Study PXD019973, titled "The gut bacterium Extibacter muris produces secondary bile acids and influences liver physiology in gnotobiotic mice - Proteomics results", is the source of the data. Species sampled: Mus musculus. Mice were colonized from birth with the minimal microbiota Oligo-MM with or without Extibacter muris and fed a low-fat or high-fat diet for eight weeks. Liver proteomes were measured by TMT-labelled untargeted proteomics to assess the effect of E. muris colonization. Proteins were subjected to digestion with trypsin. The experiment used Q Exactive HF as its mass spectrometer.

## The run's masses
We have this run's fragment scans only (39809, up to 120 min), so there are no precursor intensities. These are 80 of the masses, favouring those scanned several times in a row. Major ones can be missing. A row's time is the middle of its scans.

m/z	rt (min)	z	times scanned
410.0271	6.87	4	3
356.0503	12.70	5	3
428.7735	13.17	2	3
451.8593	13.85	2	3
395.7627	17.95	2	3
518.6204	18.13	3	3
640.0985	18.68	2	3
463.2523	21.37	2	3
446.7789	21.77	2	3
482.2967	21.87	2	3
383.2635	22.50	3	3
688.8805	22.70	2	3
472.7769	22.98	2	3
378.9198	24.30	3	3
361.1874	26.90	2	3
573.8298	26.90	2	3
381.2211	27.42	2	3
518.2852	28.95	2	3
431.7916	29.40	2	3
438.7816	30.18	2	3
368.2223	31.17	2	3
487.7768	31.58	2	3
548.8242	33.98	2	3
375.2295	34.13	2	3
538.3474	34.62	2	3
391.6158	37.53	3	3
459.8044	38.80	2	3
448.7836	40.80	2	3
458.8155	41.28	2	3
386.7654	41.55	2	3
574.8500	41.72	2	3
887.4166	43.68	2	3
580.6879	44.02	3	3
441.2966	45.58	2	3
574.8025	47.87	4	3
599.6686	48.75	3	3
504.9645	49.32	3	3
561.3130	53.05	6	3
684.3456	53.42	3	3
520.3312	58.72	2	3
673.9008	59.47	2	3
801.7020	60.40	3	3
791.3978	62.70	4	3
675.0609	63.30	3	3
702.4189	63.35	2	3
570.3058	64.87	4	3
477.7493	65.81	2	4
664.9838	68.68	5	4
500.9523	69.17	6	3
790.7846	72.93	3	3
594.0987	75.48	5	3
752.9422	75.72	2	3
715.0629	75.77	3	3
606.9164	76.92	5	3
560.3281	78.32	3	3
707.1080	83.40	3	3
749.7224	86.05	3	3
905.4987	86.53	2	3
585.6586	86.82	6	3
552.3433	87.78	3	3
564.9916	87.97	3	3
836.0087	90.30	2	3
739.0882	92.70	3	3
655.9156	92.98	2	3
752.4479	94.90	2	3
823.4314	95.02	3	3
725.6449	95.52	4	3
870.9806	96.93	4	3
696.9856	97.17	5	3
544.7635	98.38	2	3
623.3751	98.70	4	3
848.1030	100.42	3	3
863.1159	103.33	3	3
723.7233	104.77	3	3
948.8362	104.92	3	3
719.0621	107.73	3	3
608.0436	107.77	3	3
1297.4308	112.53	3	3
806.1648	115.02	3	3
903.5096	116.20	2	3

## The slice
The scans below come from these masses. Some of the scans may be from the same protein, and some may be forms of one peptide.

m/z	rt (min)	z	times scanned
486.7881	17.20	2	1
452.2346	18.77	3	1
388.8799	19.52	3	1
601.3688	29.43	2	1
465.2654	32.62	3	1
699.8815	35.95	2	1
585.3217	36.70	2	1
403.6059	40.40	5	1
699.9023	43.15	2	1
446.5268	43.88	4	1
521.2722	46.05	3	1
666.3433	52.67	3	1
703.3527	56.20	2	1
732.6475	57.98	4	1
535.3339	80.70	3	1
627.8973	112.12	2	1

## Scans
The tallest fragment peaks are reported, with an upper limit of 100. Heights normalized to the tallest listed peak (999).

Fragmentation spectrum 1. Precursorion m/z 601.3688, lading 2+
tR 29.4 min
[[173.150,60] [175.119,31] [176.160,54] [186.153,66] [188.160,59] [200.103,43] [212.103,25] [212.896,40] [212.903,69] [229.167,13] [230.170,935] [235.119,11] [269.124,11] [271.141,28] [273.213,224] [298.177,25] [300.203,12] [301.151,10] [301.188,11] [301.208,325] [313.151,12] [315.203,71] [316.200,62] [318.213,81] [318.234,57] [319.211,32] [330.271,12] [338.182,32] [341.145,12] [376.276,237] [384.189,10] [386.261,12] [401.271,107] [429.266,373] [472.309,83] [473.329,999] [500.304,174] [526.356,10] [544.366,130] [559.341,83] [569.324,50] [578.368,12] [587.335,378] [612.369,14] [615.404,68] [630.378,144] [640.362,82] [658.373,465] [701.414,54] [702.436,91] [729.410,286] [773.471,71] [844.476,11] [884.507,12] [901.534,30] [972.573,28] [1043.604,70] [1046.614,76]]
Ranking: {"[TMT6plex]-AQASAPAK[TMT6plex]": "50%", "[TMT6plex]-AQSAAPAK[TMT6plex]": "20%"}
Two adjacent residues could be the other way round.
Ions assigned (first sequence): 200.103 is int QA | 230.170 is whole tag | 273.213 is a1 | 301.208 is b1 | 376.276 is y1 | 401.271 is a2 | 429.266 is b2 | 472.309 is a3 | 500.304 is b3 | 526.356 is y3-H2O | 544.366 is y3 | 559.341 is a4 | 569.324 is b4-H2O | 587.335 is b4 | 615.404 is y4 | 630.378 is a5 | 640.362 is b5-H2O | 658.373 is b5 | 702.436 is y5 | 773.471 is y6 | 884.507 is y7-NH3 | 901.534 is y7

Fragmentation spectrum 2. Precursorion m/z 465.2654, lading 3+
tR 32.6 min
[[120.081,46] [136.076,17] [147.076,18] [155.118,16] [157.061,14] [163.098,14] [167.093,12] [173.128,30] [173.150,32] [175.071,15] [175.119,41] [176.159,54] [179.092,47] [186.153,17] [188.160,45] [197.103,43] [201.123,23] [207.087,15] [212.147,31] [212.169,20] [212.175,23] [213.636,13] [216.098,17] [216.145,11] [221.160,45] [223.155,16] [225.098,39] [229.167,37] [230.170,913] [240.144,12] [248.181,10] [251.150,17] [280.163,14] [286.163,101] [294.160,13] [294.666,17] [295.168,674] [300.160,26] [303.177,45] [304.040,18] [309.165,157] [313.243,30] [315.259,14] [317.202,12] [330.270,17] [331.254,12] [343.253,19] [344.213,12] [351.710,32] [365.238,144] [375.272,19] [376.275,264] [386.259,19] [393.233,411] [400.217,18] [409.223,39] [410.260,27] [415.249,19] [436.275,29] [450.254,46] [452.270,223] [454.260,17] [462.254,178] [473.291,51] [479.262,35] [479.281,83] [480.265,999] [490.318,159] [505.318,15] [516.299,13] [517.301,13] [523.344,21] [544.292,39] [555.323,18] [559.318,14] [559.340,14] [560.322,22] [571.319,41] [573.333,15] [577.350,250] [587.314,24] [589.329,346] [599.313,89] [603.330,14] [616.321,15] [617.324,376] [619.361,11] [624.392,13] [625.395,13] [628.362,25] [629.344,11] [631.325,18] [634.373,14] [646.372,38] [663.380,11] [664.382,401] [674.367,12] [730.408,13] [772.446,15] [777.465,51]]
Ranking: {"[TMT6plex]-YSHLSSNK[TMT6plex]": "99%"}
Source protein: Peroxisomal coenzyme A diphosphatase NUDT7 (Nudt7, Q99P30)
Ions assigned: 136.076 is Imm-Y | 147.076 is int SS-CO | 157.061 is int SS-H2O | 173.128 is int LS-CO | 175.071 is int SS | 197.103 is int SH-CO | 201.123 is int LS | 207.087 is int SH-H2O | 223.155 is int HL-CO | 225.098 is int SH | 230.170 is whole tag | 251.150 is int HL | 300.160 is b3-H2O 2+ | 309.165 is b3 2+ | 365.238 is a1 | 376.275 is y1 | 393.233 is b1 | 400.217 is b5-H2O 2+ | 409.223 is b5 2+ | 452.270 is a2 | 462.254 is b2-H2O | 473.291 is y2-NH3 | 480.265 is b2 | 490.318 is y2 | 559.340 is y3-H2O | 560.322 is y3-NH3 | 577.350 is y3 | 589.329 is a3 | 599.313 is b3-H2O | 617.324 is b3 | 646.372 is y4-H2O | 664.382 is y4 | 730.408 is b4 | 777.465 is y5

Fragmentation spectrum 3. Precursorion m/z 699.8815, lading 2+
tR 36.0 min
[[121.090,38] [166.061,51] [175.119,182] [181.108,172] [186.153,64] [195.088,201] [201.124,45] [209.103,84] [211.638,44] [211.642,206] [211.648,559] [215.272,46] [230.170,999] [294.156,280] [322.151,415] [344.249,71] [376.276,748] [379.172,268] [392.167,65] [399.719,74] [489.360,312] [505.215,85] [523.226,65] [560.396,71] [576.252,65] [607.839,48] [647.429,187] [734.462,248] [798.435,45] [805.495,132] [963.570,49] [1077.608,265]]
Ranking: {"[Acetyl]-AAHGGSAASSALK[TMT6plex]": "99%"}
Source protein: UBX domain-containing protein 7 (Ubxn7, Q6P5G6)
Ions assigned: 181.108 is int AH-CO | 195.088 is int HG | 209.103 is int AH | 230.170 is whole tag | 294.156 is a3 | 322.151 is b3 | 376.276 is y1 | 379.172 is b4 | 489.360 is y2 | 505.215 is b6-H2O | 523.226 is b6 | 560.396 is y3 | 576.252 is b7-H2O | 607.839 is y11 2+ | 647.429 is y4 | 734.462 is y5 | 805.495 is y6 | 963.570 is y8 | 1077.608 is y10

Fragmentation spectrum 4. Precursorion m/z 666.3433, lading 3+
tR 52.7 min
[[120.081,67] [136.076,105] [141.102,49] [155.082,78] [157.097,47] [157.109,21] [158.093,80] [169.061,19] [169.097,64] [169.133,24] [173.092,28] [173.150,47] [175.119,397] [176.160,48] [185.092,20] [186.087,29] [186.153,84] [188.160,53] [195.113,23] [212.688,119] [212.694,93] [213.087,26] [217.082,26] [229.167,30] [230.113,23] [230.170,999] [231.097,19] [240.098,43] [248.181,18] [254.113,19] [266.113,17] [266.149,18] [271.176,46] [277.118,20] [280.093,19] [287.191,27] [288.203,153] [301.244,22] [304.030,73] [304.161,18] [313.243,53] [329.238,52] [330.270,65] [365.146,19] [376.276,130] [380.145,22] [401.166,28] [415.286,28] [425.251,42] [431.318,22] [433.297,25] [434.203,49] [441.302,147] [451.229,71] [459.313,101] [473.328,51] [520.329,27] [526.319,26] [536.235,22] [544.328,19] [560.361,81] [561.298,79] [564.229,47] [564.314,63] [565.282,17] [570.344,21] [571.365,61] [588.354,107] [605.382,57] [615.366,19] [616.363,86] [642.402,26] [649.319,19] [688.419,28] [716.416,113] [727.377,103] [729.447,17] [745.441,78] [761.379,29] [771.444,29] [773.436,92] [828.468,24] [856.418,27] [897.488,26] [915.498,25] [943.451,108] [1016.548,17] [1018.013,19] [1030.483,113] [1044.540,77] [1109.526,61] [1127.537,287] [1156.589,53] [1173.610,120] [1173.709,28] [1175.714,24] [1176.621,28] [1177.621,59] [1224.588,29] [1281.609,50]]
Ranking: {"K[TMT6plex]TEQGPPSSEYIFER": "55%", "[TMT6plex]-KTEQGPPSSEYIFER": "45%"}
The doubt is over which residue is modified.
Source protein: Ornithine aminotransferase, mitochondrial (Oat, P29758)
Ions assigned (first sequence): 120.081 is Imm-F | 136.076 is Imm-Y | 157.109 is y1-H2O | 158.093 is y1-NH3 | 175.119 is y1 | 230.170 is whole tag | 304.161 is y2 | 330.270 is a1 | 380.145 is int SEY | 401.166 is int PSSE | 431.318 is a2 | 434.203 is y3-NH3 | 441.302 is b2-H2O | 451.229 is y3 | 459.313 is b2 | 560.361 is a3 | 564.229 is int PSSEY | 564.314 is y4 | 570.344 is b3-H2O | 588.354 is b3 | 688.419 is a4 | 716.416 is b4 | 727.377 is y5 | 745.441 is a5 | 773.436 is b5 | 856.418 is y6 | 943.451 is y7 | 1030.483 is y8 | 1109.526 is y9-H2O | 1127.537 is y9 | 1224.588 is y10 | 1281.609 is y11

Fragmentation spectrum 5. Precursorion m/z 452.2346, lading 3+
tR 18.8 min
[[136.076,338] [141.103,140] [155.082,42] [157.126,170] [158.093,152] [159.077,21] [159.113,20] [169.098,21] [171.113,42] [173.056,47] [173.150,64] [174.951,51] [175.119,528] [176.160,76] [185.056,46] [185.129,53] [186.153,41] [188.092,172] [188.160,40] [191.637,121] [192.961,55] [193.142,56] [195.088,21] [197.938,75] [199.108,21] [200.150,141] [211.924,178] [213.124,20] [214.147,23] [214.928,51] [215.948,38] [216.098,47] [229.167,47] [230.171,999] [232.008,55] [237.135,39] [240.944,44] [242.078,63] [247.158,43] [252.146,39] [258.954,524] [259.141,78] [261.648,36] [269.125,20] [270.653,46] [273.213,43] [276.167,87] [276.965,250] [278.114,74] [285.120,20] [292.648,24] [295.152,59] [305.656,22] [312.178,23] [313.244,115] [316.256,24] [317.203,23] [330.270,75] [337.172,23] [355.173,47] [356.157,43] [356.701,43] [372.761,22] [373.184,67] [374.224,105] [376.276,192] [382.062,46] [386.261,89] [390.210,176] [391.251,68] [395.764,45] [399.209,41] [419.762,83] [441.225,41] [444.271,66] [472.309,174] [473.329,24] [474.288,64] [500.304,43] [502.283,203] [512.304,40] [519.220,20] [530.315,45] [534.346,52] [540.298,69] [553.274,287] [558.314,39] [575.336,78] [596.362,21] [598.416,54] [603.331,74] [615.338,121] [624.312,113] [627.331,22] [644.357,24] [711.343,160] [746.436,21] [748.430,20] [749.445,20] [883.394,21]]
Ranking: {"NK[TMT6plex]GDSAYNTR": "99%"}
Source protein: Integrin alpha-1 (Itga1, Q3V3R4)
Ions assigned: 136.076 is Imm-Y | 158.093 is y1-NH3 | 175.119 is y1 | 230.171 is whole tag | 259.141 is y2-NH3 | 276.167 is y2 | 373.184 is y3-NH3 | 390.210 is y3 | 472.309 is b2 | 512.304 is b3-NH3 | 530.315 is int K[TMT6plex]GD | 553.274 is y4 | 624.312 is y5 | 627.331 is b4-NH3 | 644.357 is b4 | 711.343 is y6 | 883.394 is y8

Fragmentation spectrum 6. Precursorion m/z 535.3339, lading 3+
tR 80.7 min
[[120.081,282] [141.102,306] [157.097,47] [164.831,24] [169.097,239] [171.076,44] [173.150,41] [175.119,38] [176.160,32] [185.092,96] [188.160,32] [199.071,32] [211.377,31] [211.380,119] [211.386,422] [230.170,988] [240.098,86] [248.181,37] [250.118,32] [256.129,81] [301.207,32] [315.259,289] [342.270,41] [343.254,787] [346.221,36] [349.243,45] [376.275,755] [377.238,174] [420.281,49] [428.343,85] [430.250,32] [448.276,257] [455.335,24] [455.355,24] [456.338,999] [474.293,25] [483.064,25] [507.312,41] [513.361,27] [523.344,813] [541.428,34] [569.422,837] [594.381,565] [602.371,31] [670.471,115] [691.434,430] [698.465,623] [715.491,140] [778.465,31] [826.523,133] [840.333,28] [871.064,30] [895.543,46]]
Ranking: {"[TMT6plex]-IILEQSPAFK[TMT6plex]": "99%"}
Source protein: Peroxisomal coenzyme A diphosphatase NUDT7 (Nudt7, Q99P30)
Ions assigned: 120.081 is Imm-F | 141.102 is int PA-CO | 157.097 is int SP-CO | 169.097 is int PA | 185.092 is int SP | 230.170 is whole tag | 256.129 is int SPA | 315.259 is a1 | 343.254 is b1 | 346.221 is y4 2+ | 376.275 is y1 | 428.343 is a2 | 456.338 is b2 | 523.344 is y2 | 541.428 is a3 | 569.422 is b3 | 594.381 is y3 | 670.471 is a4 | 691.434 is y4 | 698.465 is b4 | 778.465 is y5 | 826.523 is b5 | 895.543 is b6-H2O

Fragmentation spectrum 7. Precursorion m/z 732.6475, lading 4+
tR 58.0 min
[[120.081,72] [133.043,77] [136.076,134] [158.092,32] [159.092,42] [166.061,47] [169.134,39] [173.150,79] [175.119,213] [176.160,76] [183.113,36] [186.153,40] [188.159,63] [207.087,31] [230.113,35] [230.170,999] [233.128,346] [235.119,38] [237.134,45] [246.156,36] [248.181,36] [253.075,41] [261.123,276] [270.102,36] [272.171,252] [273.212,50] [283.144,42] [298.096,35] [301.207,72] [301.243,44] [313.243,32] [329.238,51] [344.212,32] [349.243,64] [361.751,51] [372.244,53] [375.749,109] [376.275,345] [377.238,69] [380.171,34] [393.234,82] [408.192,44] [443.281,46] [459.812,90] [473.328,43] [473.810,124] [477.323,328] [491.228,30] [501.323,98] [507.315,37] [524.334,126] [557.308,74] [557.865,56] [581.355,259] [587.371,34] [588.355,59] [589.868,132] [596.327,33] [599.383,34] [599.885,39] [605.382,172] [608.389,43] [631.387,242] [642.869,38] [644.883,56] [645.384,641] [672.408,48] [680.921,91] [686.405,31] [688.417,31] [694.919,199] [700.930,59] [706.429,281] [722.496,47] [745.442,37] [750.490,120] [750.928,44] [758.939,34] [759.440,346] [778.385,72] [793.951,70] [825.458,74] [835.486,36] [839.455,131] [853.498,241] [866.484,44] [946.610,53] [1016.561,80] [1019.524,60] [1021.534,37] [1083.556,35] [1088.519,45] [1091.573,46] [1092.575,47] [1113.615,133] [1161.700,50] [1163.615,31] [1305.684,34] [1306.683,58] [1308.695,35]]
Ranking: {"[TMT6plex]-YK[TMT6plex]PVTNQVEC[Carbamidomethyl]HPYFTQTK[TMT6plex]": "99%"}
Source protein: Aldo-keto reductase family 1 member D1 (Akr1d1, Q8VCX1)
Ions assigned: 120.081 is Imm-F | 133.043 is Imm-C(cam) | 136.076 is Imm-Y | 230.113 is int TQ | 230.170 is whole tag | 233.128 is int PY-CO | 235.119 is int HP | 261.123 is int PY | 270.102 is int C[Carbamidomethyl]H-CO | 298.096 is int C[Carbamidomethyl]H | 375.749 is b2 2+ | 376.275 is y1 | 393.234 is b1 | 408.192 is int PYF | 473.810 is b4 2+ | 477.323 is y2 | 524.334 is b5 2+ | 557.308 is y7 2+ | 581.355 is b6 2+ | 587.371 is y3-H2O | 588.355 is y3-NH3 | 605.382 is y3 | 645.384 is b7 2+ | 686.405 is b8-NH3 2+ | 688.417 is y4-H2O | 694.919 is b8 2+ | 706.429 is y4 | 722.496 is a2 | 750.490 is b2 | 750.928 is b9-NH3 2+ | 759.440 is b9 2+ | 835.486 is y5-H2O | 839.455 is b10 2+ | 853.498 is y5 | 946.610 is b4 | 1016.561 is y6 | 1113.615 is y7 | 1161.700 is b6

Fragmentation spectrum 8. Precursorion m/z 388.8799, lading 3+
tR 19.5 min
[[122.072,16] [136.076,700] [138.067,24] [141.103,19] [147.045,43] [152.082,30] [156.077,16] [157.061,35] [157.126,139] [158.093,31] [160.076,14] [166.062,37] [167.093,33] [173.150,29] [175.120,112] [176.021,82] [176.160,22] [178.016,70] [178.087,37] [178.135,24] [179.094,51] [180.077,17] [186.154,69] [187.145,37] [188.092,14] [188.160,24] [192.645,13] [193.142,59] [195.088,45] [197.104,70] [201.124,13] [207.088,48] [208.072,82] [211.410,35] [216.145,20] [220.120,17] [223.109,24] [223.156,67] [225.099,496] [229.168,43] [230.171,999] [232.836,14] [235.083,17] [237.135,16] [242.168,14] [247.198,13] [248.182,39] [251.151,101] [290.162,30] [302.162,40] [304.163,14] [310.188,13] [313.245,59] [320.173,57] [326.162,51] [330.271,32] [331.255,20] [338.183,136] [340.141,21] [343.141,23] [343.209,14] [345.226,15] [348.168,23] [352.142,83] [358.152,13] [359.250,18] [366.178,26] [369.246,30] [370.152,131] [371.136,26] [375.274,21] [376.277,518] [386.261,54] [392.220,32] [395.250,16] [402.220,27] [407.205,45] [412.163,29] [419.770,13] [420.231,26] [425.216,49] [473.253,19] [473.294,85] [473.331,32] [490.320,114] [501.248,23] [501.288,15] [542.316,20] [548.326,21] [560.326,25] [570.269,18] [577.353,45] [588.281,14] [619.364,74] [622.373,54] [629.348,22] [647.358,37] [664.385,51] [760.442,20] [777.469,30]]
Compared with scan 2, the neutral mass is about 229.16 Da lighter. Shared peaks include that scan's y1, y2, y3, y4 and y5. Shifted by that mass: scan 2's b4 to 501.248.
Ranking: {"YSHLSSNK[TMT6plex]": "99%"}
Source protein: Peroxisomal coenzyme A diphosphatase NUDT7 (Nudt7, Q99P30)
Ions assigned: 136.076 is Imm-Y | 223.109 is a2 | 230.171 is whole tag | 320.173 is int SHL-H2O | 338.183 is int SHL | 359.250 is y1-NH3 | 370.152 is b3-H2O | 376.277 is y1 | 425.216 is int SHLS | 473.253 is a4 | 473.294 is y2-NH3 | 490.320 is y2 | 501.248 is b4 | 501.288 is y7 2+ | 560.326 is y3-NH3 | 570.269 is b5-H2O | 577.353 is y3 | 588.281 is b5 | 647.358 is y4-NH3 | 664.385 is y4 | 760.442 is y5-NH3 | 777.469 is y5

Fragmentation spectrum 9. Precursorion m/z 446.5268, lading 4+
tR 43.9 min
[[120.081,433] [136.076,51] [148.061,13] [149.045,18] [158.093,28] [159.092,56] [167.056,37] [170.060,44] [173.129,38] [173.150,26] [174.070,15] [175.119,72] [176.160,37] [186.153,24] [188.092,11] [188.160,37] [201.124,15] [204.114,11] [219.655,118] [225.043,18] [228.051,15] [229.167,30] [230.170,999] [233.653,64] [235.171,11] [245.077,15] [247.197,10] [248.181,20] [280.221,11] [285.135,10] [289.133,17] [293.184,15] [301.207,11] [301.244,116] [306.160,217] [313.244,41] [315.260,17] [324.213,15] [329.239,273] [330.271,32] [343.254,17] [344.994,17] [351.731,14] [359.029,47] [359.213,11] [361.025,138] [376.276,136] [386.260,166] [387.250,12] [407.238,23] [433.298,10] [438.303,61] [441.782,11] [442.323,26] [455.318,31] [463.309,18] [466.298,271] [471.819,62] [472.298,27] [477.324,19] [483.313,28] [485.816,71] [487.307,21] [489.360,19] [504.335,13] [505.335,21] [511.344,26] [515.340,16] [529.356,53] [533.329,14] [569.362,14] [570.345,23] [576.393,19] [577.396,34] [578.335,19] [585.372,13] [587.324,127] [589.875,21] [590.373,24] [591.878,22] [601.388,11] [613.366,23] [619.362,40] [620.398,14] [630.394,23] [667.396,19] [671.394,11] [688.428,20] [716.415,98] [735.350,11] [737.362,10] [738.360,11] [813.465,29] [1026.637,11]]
Ranking: {"[TMT6plex]-VHFK[TMT6plex]PPK[TMT6plex]NE": "99%"}
Source protein: Protein MIX23 (Mix23, Q8R3Q6)
Ions assigned: 120.081 is Imm-F | 148.061 is y1 | 230.170 is whole tag | 233.653 is b2 2+ | 245.077 is y2-NH3 | 301.244 is a1 | 324.213 is b4 3+ | 329.239 is b1 | 407.238 is y5 2+ | 438.303 is a2 | 466.298 is b2 | 485.816 is b4 2+ | 569.362 is int PK[TMT6plex]N | 585.372 is a3 | 613.366 is b3 | 619.362 is y3 | 716.415 is y4 | 813.465 is y5

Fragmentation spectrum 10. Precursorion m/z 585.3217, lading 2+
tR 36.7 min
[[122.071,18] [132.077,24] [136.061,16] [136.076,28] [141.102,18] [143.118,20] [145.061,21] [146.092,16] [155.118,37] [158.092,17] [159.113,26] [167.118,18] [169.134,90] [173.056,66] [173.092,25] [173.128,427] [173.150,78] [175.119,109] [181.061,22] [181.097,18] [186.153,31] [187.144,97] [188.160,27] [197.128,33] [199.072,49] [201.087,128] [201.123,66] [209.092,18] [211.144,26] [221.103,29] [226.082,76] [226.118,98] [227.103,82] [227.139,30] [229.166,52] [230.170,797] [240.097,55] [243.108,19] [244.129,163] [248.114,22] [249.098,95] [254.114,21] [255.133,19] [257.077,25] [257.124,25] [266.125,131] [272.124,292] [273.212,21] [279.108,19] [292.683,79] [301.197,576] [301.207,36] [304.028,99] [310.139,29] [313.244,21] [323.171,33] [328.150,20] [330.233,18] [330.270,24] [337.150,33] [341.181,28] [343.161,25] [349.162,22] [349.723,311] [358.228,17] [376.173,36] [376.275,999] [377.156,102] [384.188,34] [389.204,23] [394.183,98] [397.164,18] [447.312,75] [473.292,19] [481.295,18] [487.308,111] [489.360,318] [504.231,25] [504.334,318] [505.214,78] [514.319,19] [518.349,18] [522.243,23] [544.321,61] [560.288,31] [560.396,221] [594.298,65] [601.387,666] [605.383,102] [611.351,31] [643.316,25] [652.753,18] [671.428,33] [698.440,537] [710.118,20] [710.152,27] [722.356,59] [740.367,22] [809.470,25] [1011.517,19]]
Ranking: {"DGVAEPPQK[TMT6plex]": "99%"}
Source protein: Starch-binding domain-containing protein 1 (Stbd1, Q8C7E7)
Ions assigned: 145.061 is a2 | 173.056 is b2 | 230.170 is whole tag | 244.129 is a3 | 254.114 is b3-H2O | 272.124 is b3 | 323.171 is int PPQ | 343.161 is b4 | 349.723 is y4 2+ | 376.275 is y1 | 487.308 is y2-NH3 | 504.334 is y2 | 601.387 is y3 | 698.440 is y4 | 809.470 is y5-H2O

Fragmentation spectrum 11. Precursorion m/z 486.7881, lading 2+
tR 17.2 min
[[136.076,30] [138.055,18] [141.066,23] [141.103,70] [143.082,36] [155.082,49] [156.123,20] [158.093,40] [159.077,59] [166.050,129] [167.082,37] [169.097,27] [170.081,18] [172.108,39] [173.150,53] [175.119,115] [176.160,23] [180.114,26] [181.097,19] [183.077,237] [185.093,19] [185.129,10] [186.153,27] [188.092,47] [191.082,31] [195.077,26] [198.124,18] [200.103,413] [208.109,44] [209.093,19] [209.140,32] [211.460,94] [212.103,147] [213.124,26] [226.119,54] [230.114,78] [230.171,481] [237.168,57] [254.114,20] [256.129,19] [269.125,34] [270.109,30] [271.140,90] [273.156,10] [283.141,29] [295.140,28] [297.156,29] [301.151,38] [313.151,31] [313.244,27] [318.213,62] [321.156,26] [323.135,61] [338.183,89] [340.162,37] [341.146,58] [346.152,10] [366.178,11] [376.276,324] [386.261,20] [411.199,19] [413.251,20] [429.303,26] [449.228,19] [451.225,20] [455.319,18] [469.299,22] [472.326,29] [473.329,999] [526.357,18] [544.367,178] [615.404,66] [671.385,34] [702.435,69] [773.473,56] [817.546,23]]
Ranking: {"AQSAAPAK[TMT6plex]": "55%", "AQSAAAPK[TMT6plex]": "35%"}
Two adjacent residues could be the other way round.
Source protein: Tripartite motif-containing protein 42 (Trim42, Q9D2H5), if the peptide is right
Ions assigned (first sequence): 172.108 is a2 | 183.077 is b2-NH3 | 200.103 is b2 | 212.103 is int SAA-H2O | 230.114 is int SAA | 230.171 is whole tag | 269.125 is b3-H2O | 270.109 is b3-NH3 | 340.162 is b4-H2O | 341.146 is b4-NH3 | 376.276 is y1 | 411.199 is b5-H2O | 429.303 is y2-H2O | 526.357 is y3-H2O | 544.367 is y3 | 615.404 is y4 | 773.473 is y6

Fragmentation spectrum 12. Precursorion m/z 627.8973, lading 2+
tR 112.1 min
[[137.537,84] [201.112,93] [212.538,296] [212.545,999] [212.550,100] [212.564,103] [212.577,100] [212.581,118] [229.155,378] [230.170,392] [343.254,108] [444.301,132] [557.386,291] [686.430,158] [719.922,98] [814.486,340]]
Ranking: {"[TMT6plex]-TILEQVLPI": "98%"}
Source protein: DnaJ homolog subfamily B member 1 (Dnajb1, Q9QYJ3)
Ions assigned: 229.155 is y2 | 230.170 is whole tag | 444.301 is b2 | 557.386 is b3 | 686.430 is b4 | 814.486 is b5

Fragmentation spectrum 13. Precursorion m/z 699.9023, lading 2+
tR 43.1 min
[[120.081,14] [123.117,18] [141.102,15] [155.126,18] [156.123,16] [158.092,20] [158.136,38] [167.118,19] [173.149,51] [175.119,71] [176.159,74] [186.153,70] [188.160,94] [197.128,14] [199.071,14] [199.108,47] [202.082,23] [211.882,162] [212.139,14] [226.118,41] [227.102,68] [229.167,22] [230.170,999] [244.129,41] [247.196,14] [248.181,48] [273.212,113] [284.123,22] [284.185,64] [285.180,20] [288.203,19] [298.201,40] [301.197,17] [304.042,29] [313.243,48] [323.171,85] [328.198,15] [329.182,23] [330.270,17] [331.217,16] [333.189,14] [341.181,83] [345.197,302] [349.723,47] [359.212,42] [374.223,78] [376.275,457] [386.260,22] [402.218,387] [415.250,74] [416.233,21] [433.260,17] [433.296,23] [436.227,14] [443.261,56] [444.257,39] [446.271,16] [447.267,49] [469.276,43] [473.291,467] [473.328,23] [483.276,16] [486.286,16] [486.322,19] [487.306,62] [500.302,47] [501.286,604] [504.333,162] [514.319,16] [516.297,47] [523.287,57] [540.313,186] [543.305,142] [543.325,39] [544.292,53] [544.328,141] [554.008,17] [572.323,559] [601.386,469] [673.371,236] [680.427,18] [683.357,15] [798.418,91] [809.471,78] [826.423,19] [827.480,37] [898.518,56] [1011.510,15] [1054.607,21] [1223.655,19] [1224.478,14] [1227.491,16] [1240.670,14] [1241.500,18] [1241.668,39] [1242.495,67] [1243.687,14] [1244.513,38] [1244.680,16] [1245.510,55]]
Compared with scan 10, the neutral mass is about 229.16 Da heavier. The peaks in common include scan 10's y1, y2, y3 and y4 2+. Moved by the same mass: that scan's b2 to 402.218, b3 to 501.286, b4 to 572.323.
Ranking: {"[TMT6plex]-DGVAEPPQK[TMT6plex]": "99%"}
Source protein: Starch-binding domain-containing protein 1 (Stbd1, Q8C7E7)
Ions assigned: 199.108 is int EP-CO | 226.118 is int PQ | 227.102 is int EP | 230.170 is whole tag | 323.171 is int PPQ | 345.197 is b1 | 349.723 is y4 2+ | 374.223 is a2 | 376.275 is y1 | 402.218 is b2 | 473.291 is a3 | 483.276 is b3-H2O | 486.322 is y2-H2O | 487.306 is y2-NH3 | 501.286 is b3 | 504.333 is y2 | 544.328 is a4 | 572.323 is b4 | 601.386 is y3 | 680.427 is y4-H2O | 683.357 is b5-H2O | 798.418 is b6 | 809.471 is y5-H2O | 827.480 is y5 | 898.518 is y6 | 1054.607 is y8

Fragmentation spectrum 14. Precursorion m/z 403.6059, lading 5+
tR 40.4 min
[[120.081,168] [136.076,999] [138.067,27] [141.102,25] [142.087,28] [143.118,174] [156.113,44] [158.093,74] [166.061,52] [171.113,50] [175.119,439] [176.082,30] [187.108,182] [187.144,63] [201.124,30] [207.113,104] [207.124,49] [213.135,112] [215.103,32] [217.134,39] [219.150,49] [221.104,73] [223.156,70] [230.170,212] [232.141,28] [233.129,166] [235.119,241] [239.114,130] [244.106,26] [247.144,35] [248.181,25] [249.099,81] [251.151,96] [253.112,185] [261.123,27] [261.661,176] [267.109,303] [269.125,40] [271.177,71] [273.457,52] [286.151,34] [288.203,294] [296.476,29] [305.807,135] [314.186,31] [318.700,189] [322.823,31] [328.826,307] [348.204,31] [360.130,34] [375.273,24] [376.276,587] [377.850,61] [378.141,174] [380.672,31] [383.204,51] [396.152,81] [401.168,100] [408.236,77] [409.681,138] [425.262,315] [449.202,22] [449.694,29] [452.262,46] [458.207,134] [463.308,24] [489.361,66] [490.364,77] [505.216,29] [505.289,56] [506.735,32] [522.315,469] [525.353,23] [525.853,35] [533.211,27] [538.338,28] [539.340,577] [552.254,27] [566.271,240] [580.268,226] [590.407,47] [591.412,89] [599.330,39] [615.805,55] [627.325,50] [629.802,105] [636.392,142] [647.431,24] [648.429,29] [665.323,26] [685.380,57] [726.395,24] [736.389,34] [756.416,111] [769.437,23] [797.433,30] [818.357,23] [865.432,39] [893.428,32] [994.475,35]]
Ranking: {"HEEHERPPFVAYPHLR": "99%"}
Source protein: Cytochrome c oxidase subunit 6A1, mitochondrial (Cox6a1, P43024)
Ions assigned: 120.081 is Imm-F | 136.076 is Imm-Y | 143.118 is int VA-CO | 158.093 is y1-NH3 | 171.113 is int VA | 175.119 is y1 | 207.124 is int PH-CO | 213.135 is y3 2+ | 219.150 is int FV-CO | 223.156 is int HL-CO | 233.129 is int YP-CO | 235.119 is int PH | 239.114 is a2 | 247.144 is int FV | 249.099 is b2-H2O | 251.151 is int HL | 261.123 is int YP | 261.661 is y4 2+ | 267.109 is b2 | 271.177 is y2-NH3 | 273.457 is b6 3+ | 286.151 is int ER | 288.203 is y2 | 305.807 is b7 3+ | 348.204 is int PHL | 378.141 is b3-H2O | 383.204 is int ERP | 396.152 is b3 | 401.168 is b6-NH3 2+ | 408.236 is y3-NH3 | 409.681 is b6 2+ | 425.262 is y3 | 449.202 is b7-H2O 2+ | 449.694 is b7-NH3 2+ | 458.207 is b7 2+ | 505.216 is a4 | 505.289 is y4-NH3 | 506.735 is b8 2+ | 522.315 is y4 | 533.211 is b4 | 552.254 is int EHER | 580.268 is b9 2+ | 629.802 is b10 2+ | 665.323 is b11 2+ | 685.380 is y5 | 756.416 is y6 | 818.357 is b6

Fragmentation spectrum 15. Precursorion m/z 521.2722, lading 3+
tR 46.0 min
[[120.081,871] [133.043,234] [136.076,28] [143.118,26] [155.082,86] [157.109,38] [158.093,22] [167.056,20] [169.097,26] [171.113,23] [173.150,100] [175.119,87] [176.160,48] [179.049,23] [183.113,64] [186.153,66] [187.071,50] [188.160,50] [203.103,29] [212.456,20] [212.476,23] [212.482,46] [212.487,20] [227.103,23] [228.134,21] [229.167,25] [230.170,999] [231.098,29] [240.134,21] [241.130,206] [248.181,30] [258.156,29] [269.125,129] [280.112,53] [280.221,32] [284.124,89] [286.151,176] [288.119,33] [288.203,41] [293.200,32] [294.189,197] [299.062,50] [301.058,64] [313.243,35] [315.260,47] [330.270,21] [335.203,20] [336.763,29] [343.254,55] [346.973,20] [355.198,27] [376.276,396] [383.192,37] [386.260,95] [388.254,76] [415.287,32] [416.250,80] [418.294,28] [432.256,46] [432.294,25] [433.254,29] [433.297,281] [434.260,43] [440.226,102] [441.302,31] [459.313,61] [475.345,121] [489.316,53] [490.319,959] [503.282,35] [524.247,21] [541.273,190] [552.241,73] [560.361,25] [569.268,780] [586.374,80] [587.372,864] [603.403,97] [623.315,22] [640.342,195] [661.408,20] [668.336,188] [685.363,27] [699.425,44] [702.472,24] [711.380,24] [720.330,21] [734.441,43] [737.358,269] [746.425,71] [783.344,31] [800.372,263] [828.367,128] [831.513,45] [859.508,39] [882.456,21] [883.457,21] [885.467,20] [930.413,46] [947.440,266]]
Ranking: {"REPGEVC[Carbamidomethyl]FPGGK[TMT6plex]": "99%"}
Source protein: Peroxisomal coenzyme A diphosphatase NUDT7 (Nudt7, Q99P30)
Ions assigned: 120.081 is Imm-F | 133.043 is Imm-C(cam) | 155.082 is int PG | 187.071 is int GE | 227.103 is int EP | 230.170 is whole tag | 258.156 is a2 | 269.125 is b2-NH3 | 284.124 is int EPG | 286.151 is b2 | 294.189 is y4 2+ | 376.276 is y1 | 383.192 is int PGEV | 415.287 is y2-H2O | 433.297 is y2 | 440.226 is b4 | 490.319 is y3 | 541.273 is a5 | 552.241 is b5-NH3 | 569.268 is b5 | 587.372 is y4 | 640.342 is a6 | 668.336 is b6 | 734.441 is y5 | 800.372 is a7 | 828.367 is b7

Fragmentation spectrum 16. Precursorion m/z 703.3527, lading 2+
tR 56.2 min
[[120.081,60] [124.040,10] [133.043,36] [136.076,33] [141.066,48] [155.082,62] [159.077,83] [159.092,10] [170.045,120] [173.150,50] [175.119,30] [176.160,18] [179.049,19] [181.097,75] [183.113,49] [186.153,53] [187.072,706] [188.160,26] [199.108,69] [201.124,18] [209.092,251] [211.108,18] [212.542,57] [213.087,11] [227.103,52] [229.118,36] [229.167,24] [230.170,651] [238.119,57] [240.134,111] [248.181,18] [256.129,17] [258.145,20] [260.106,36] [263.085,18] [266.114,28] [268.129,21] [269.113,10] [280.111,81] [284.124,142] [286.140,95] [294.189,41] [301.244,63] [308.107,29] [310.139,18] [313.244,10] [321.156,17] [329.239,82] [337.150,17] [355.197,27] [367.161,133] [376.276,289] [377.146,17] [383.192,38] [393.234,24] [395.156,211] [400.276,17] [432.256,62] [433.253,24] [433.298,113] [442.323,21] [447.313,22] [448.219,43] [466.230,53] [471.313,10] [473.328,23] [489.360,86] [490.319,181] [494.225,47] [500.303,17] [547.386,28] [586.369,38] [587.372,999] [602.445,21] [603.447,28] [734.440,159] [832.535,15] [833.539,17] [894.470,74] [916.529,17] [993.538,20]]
Against scan 15, the neutral mass is about 156.10 Da lighter. Shared peaks include scan 15's y1, y2, y3, y4 and y5. Moved by the same mass: that scan's b4 to 284.124 (b3 here).
Ranking: {"EPGEVC[Carbamidomethyl]FPGGK[TMT6plex]": "99%"}
Source protein: Peroxisomal coenzyme A diphosphatase NUDT7 (Nudt7, Q99P30)
Ions assigned: 120.081 is Imm-F | 133.043 is Imm-C(cam) | 155.082 is int PG | 159.077 is int GE-CO | 187.072 is int GE | 199.108 is a2 | 201.124 is int EV-CO | 209.092 is b2-H2O | 211.108 is int EV-H2O | 227.103 is b2 | 229.118 is int EV | 230.170 is whole tag | 256.129 is a3 | 260.106 is int VC[Carbamidomethyl] | 266.114 is b3-H2O | 268.129 is int GEV-H2O | 280.111 is int C[Carbamidomethyl]F-CO | 284.124 is b3 | 286.140 is int GEV | 308.107 is int C[Carbamidomethyl]F | 376.276 is y1 | 383.192 is int PGEV | 395.156 is b4-H2O | 433.298 is y2 | 490.319 is y3 | 494.225 is b5-H2O | 587.372 is y4 | 734.440 is y5 | 894.470 is y6 | 993.538 is y7

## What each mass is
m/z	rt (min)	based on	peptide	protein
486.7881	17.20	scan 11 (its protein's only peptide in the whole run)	AQSAAPAK[TMT6plex] (uncertain)	Trim42, if the peptide is right (rests on one peptide)
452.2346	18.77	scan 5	NK[TMT6plex]GDSAYNTR	Itga1
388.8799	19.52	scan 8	YSHLSSNK[TMT6plex]	Nudt7
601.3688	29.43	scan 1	[TMT6plex]-AQASAPAK[TMT6plex] (uncertain)	-
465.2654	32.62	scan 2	[TMT6plex]-YSHLSSNK[TMT6plex]	Nudt7
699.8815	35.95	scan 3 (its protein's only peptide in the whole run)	[Acetyl]-AAHGGSAASSALK[TMT6plex]	Ubxn7 (rests on one peptide)
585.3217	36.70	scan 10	DGVAEPPQK[TMT6plex]	Stbd1
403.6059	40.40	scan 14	HEEHERPPFVAYPHLR	Cox6a1
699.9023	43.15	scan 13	[TMT6plex]-DGVAEPPQK[TMT6plex]	Stbd1
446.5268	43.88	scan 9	[TMT6plex]-VHFK[TMT6plex]PPK[TMT6plex]NE	Mix23
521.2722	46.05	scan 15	REPGEVC[Carbamidomethyl]FPGGK[TMT6plex]	Nudt7
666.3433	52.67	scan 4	K[TMT6plex]TEQGPPSSEYIFER (site uncertain)	Oat
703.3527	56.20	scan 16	EPGEVC[Carbamidomethyl]FPGGK[TMT6plex]	Nudt7
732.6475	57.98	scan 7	[TMT6plex]-YK[TMT6plex]PVTNQVEC[Carbamidomethyl]HPYFTQTK[TMT6plex]	Akr1d1
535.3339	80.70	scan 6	[TMT6plex]-IILEQSPAFK[TMT6plex]	Nudt7
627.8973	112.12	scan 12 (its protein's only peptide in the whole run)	[TMT6plex]-TILEQVLPI	Dnajb1 (rests on one peptide)

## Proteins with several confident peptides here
- Scans 2, 6, 8, 15 and 16: 4 peptides of Peroxisomal coenzyme A diphosphatase NUDT7 (Nudt7, Q99P30). These scans cover residues 32-39, 66-77 and 202-211 of its 236 residues.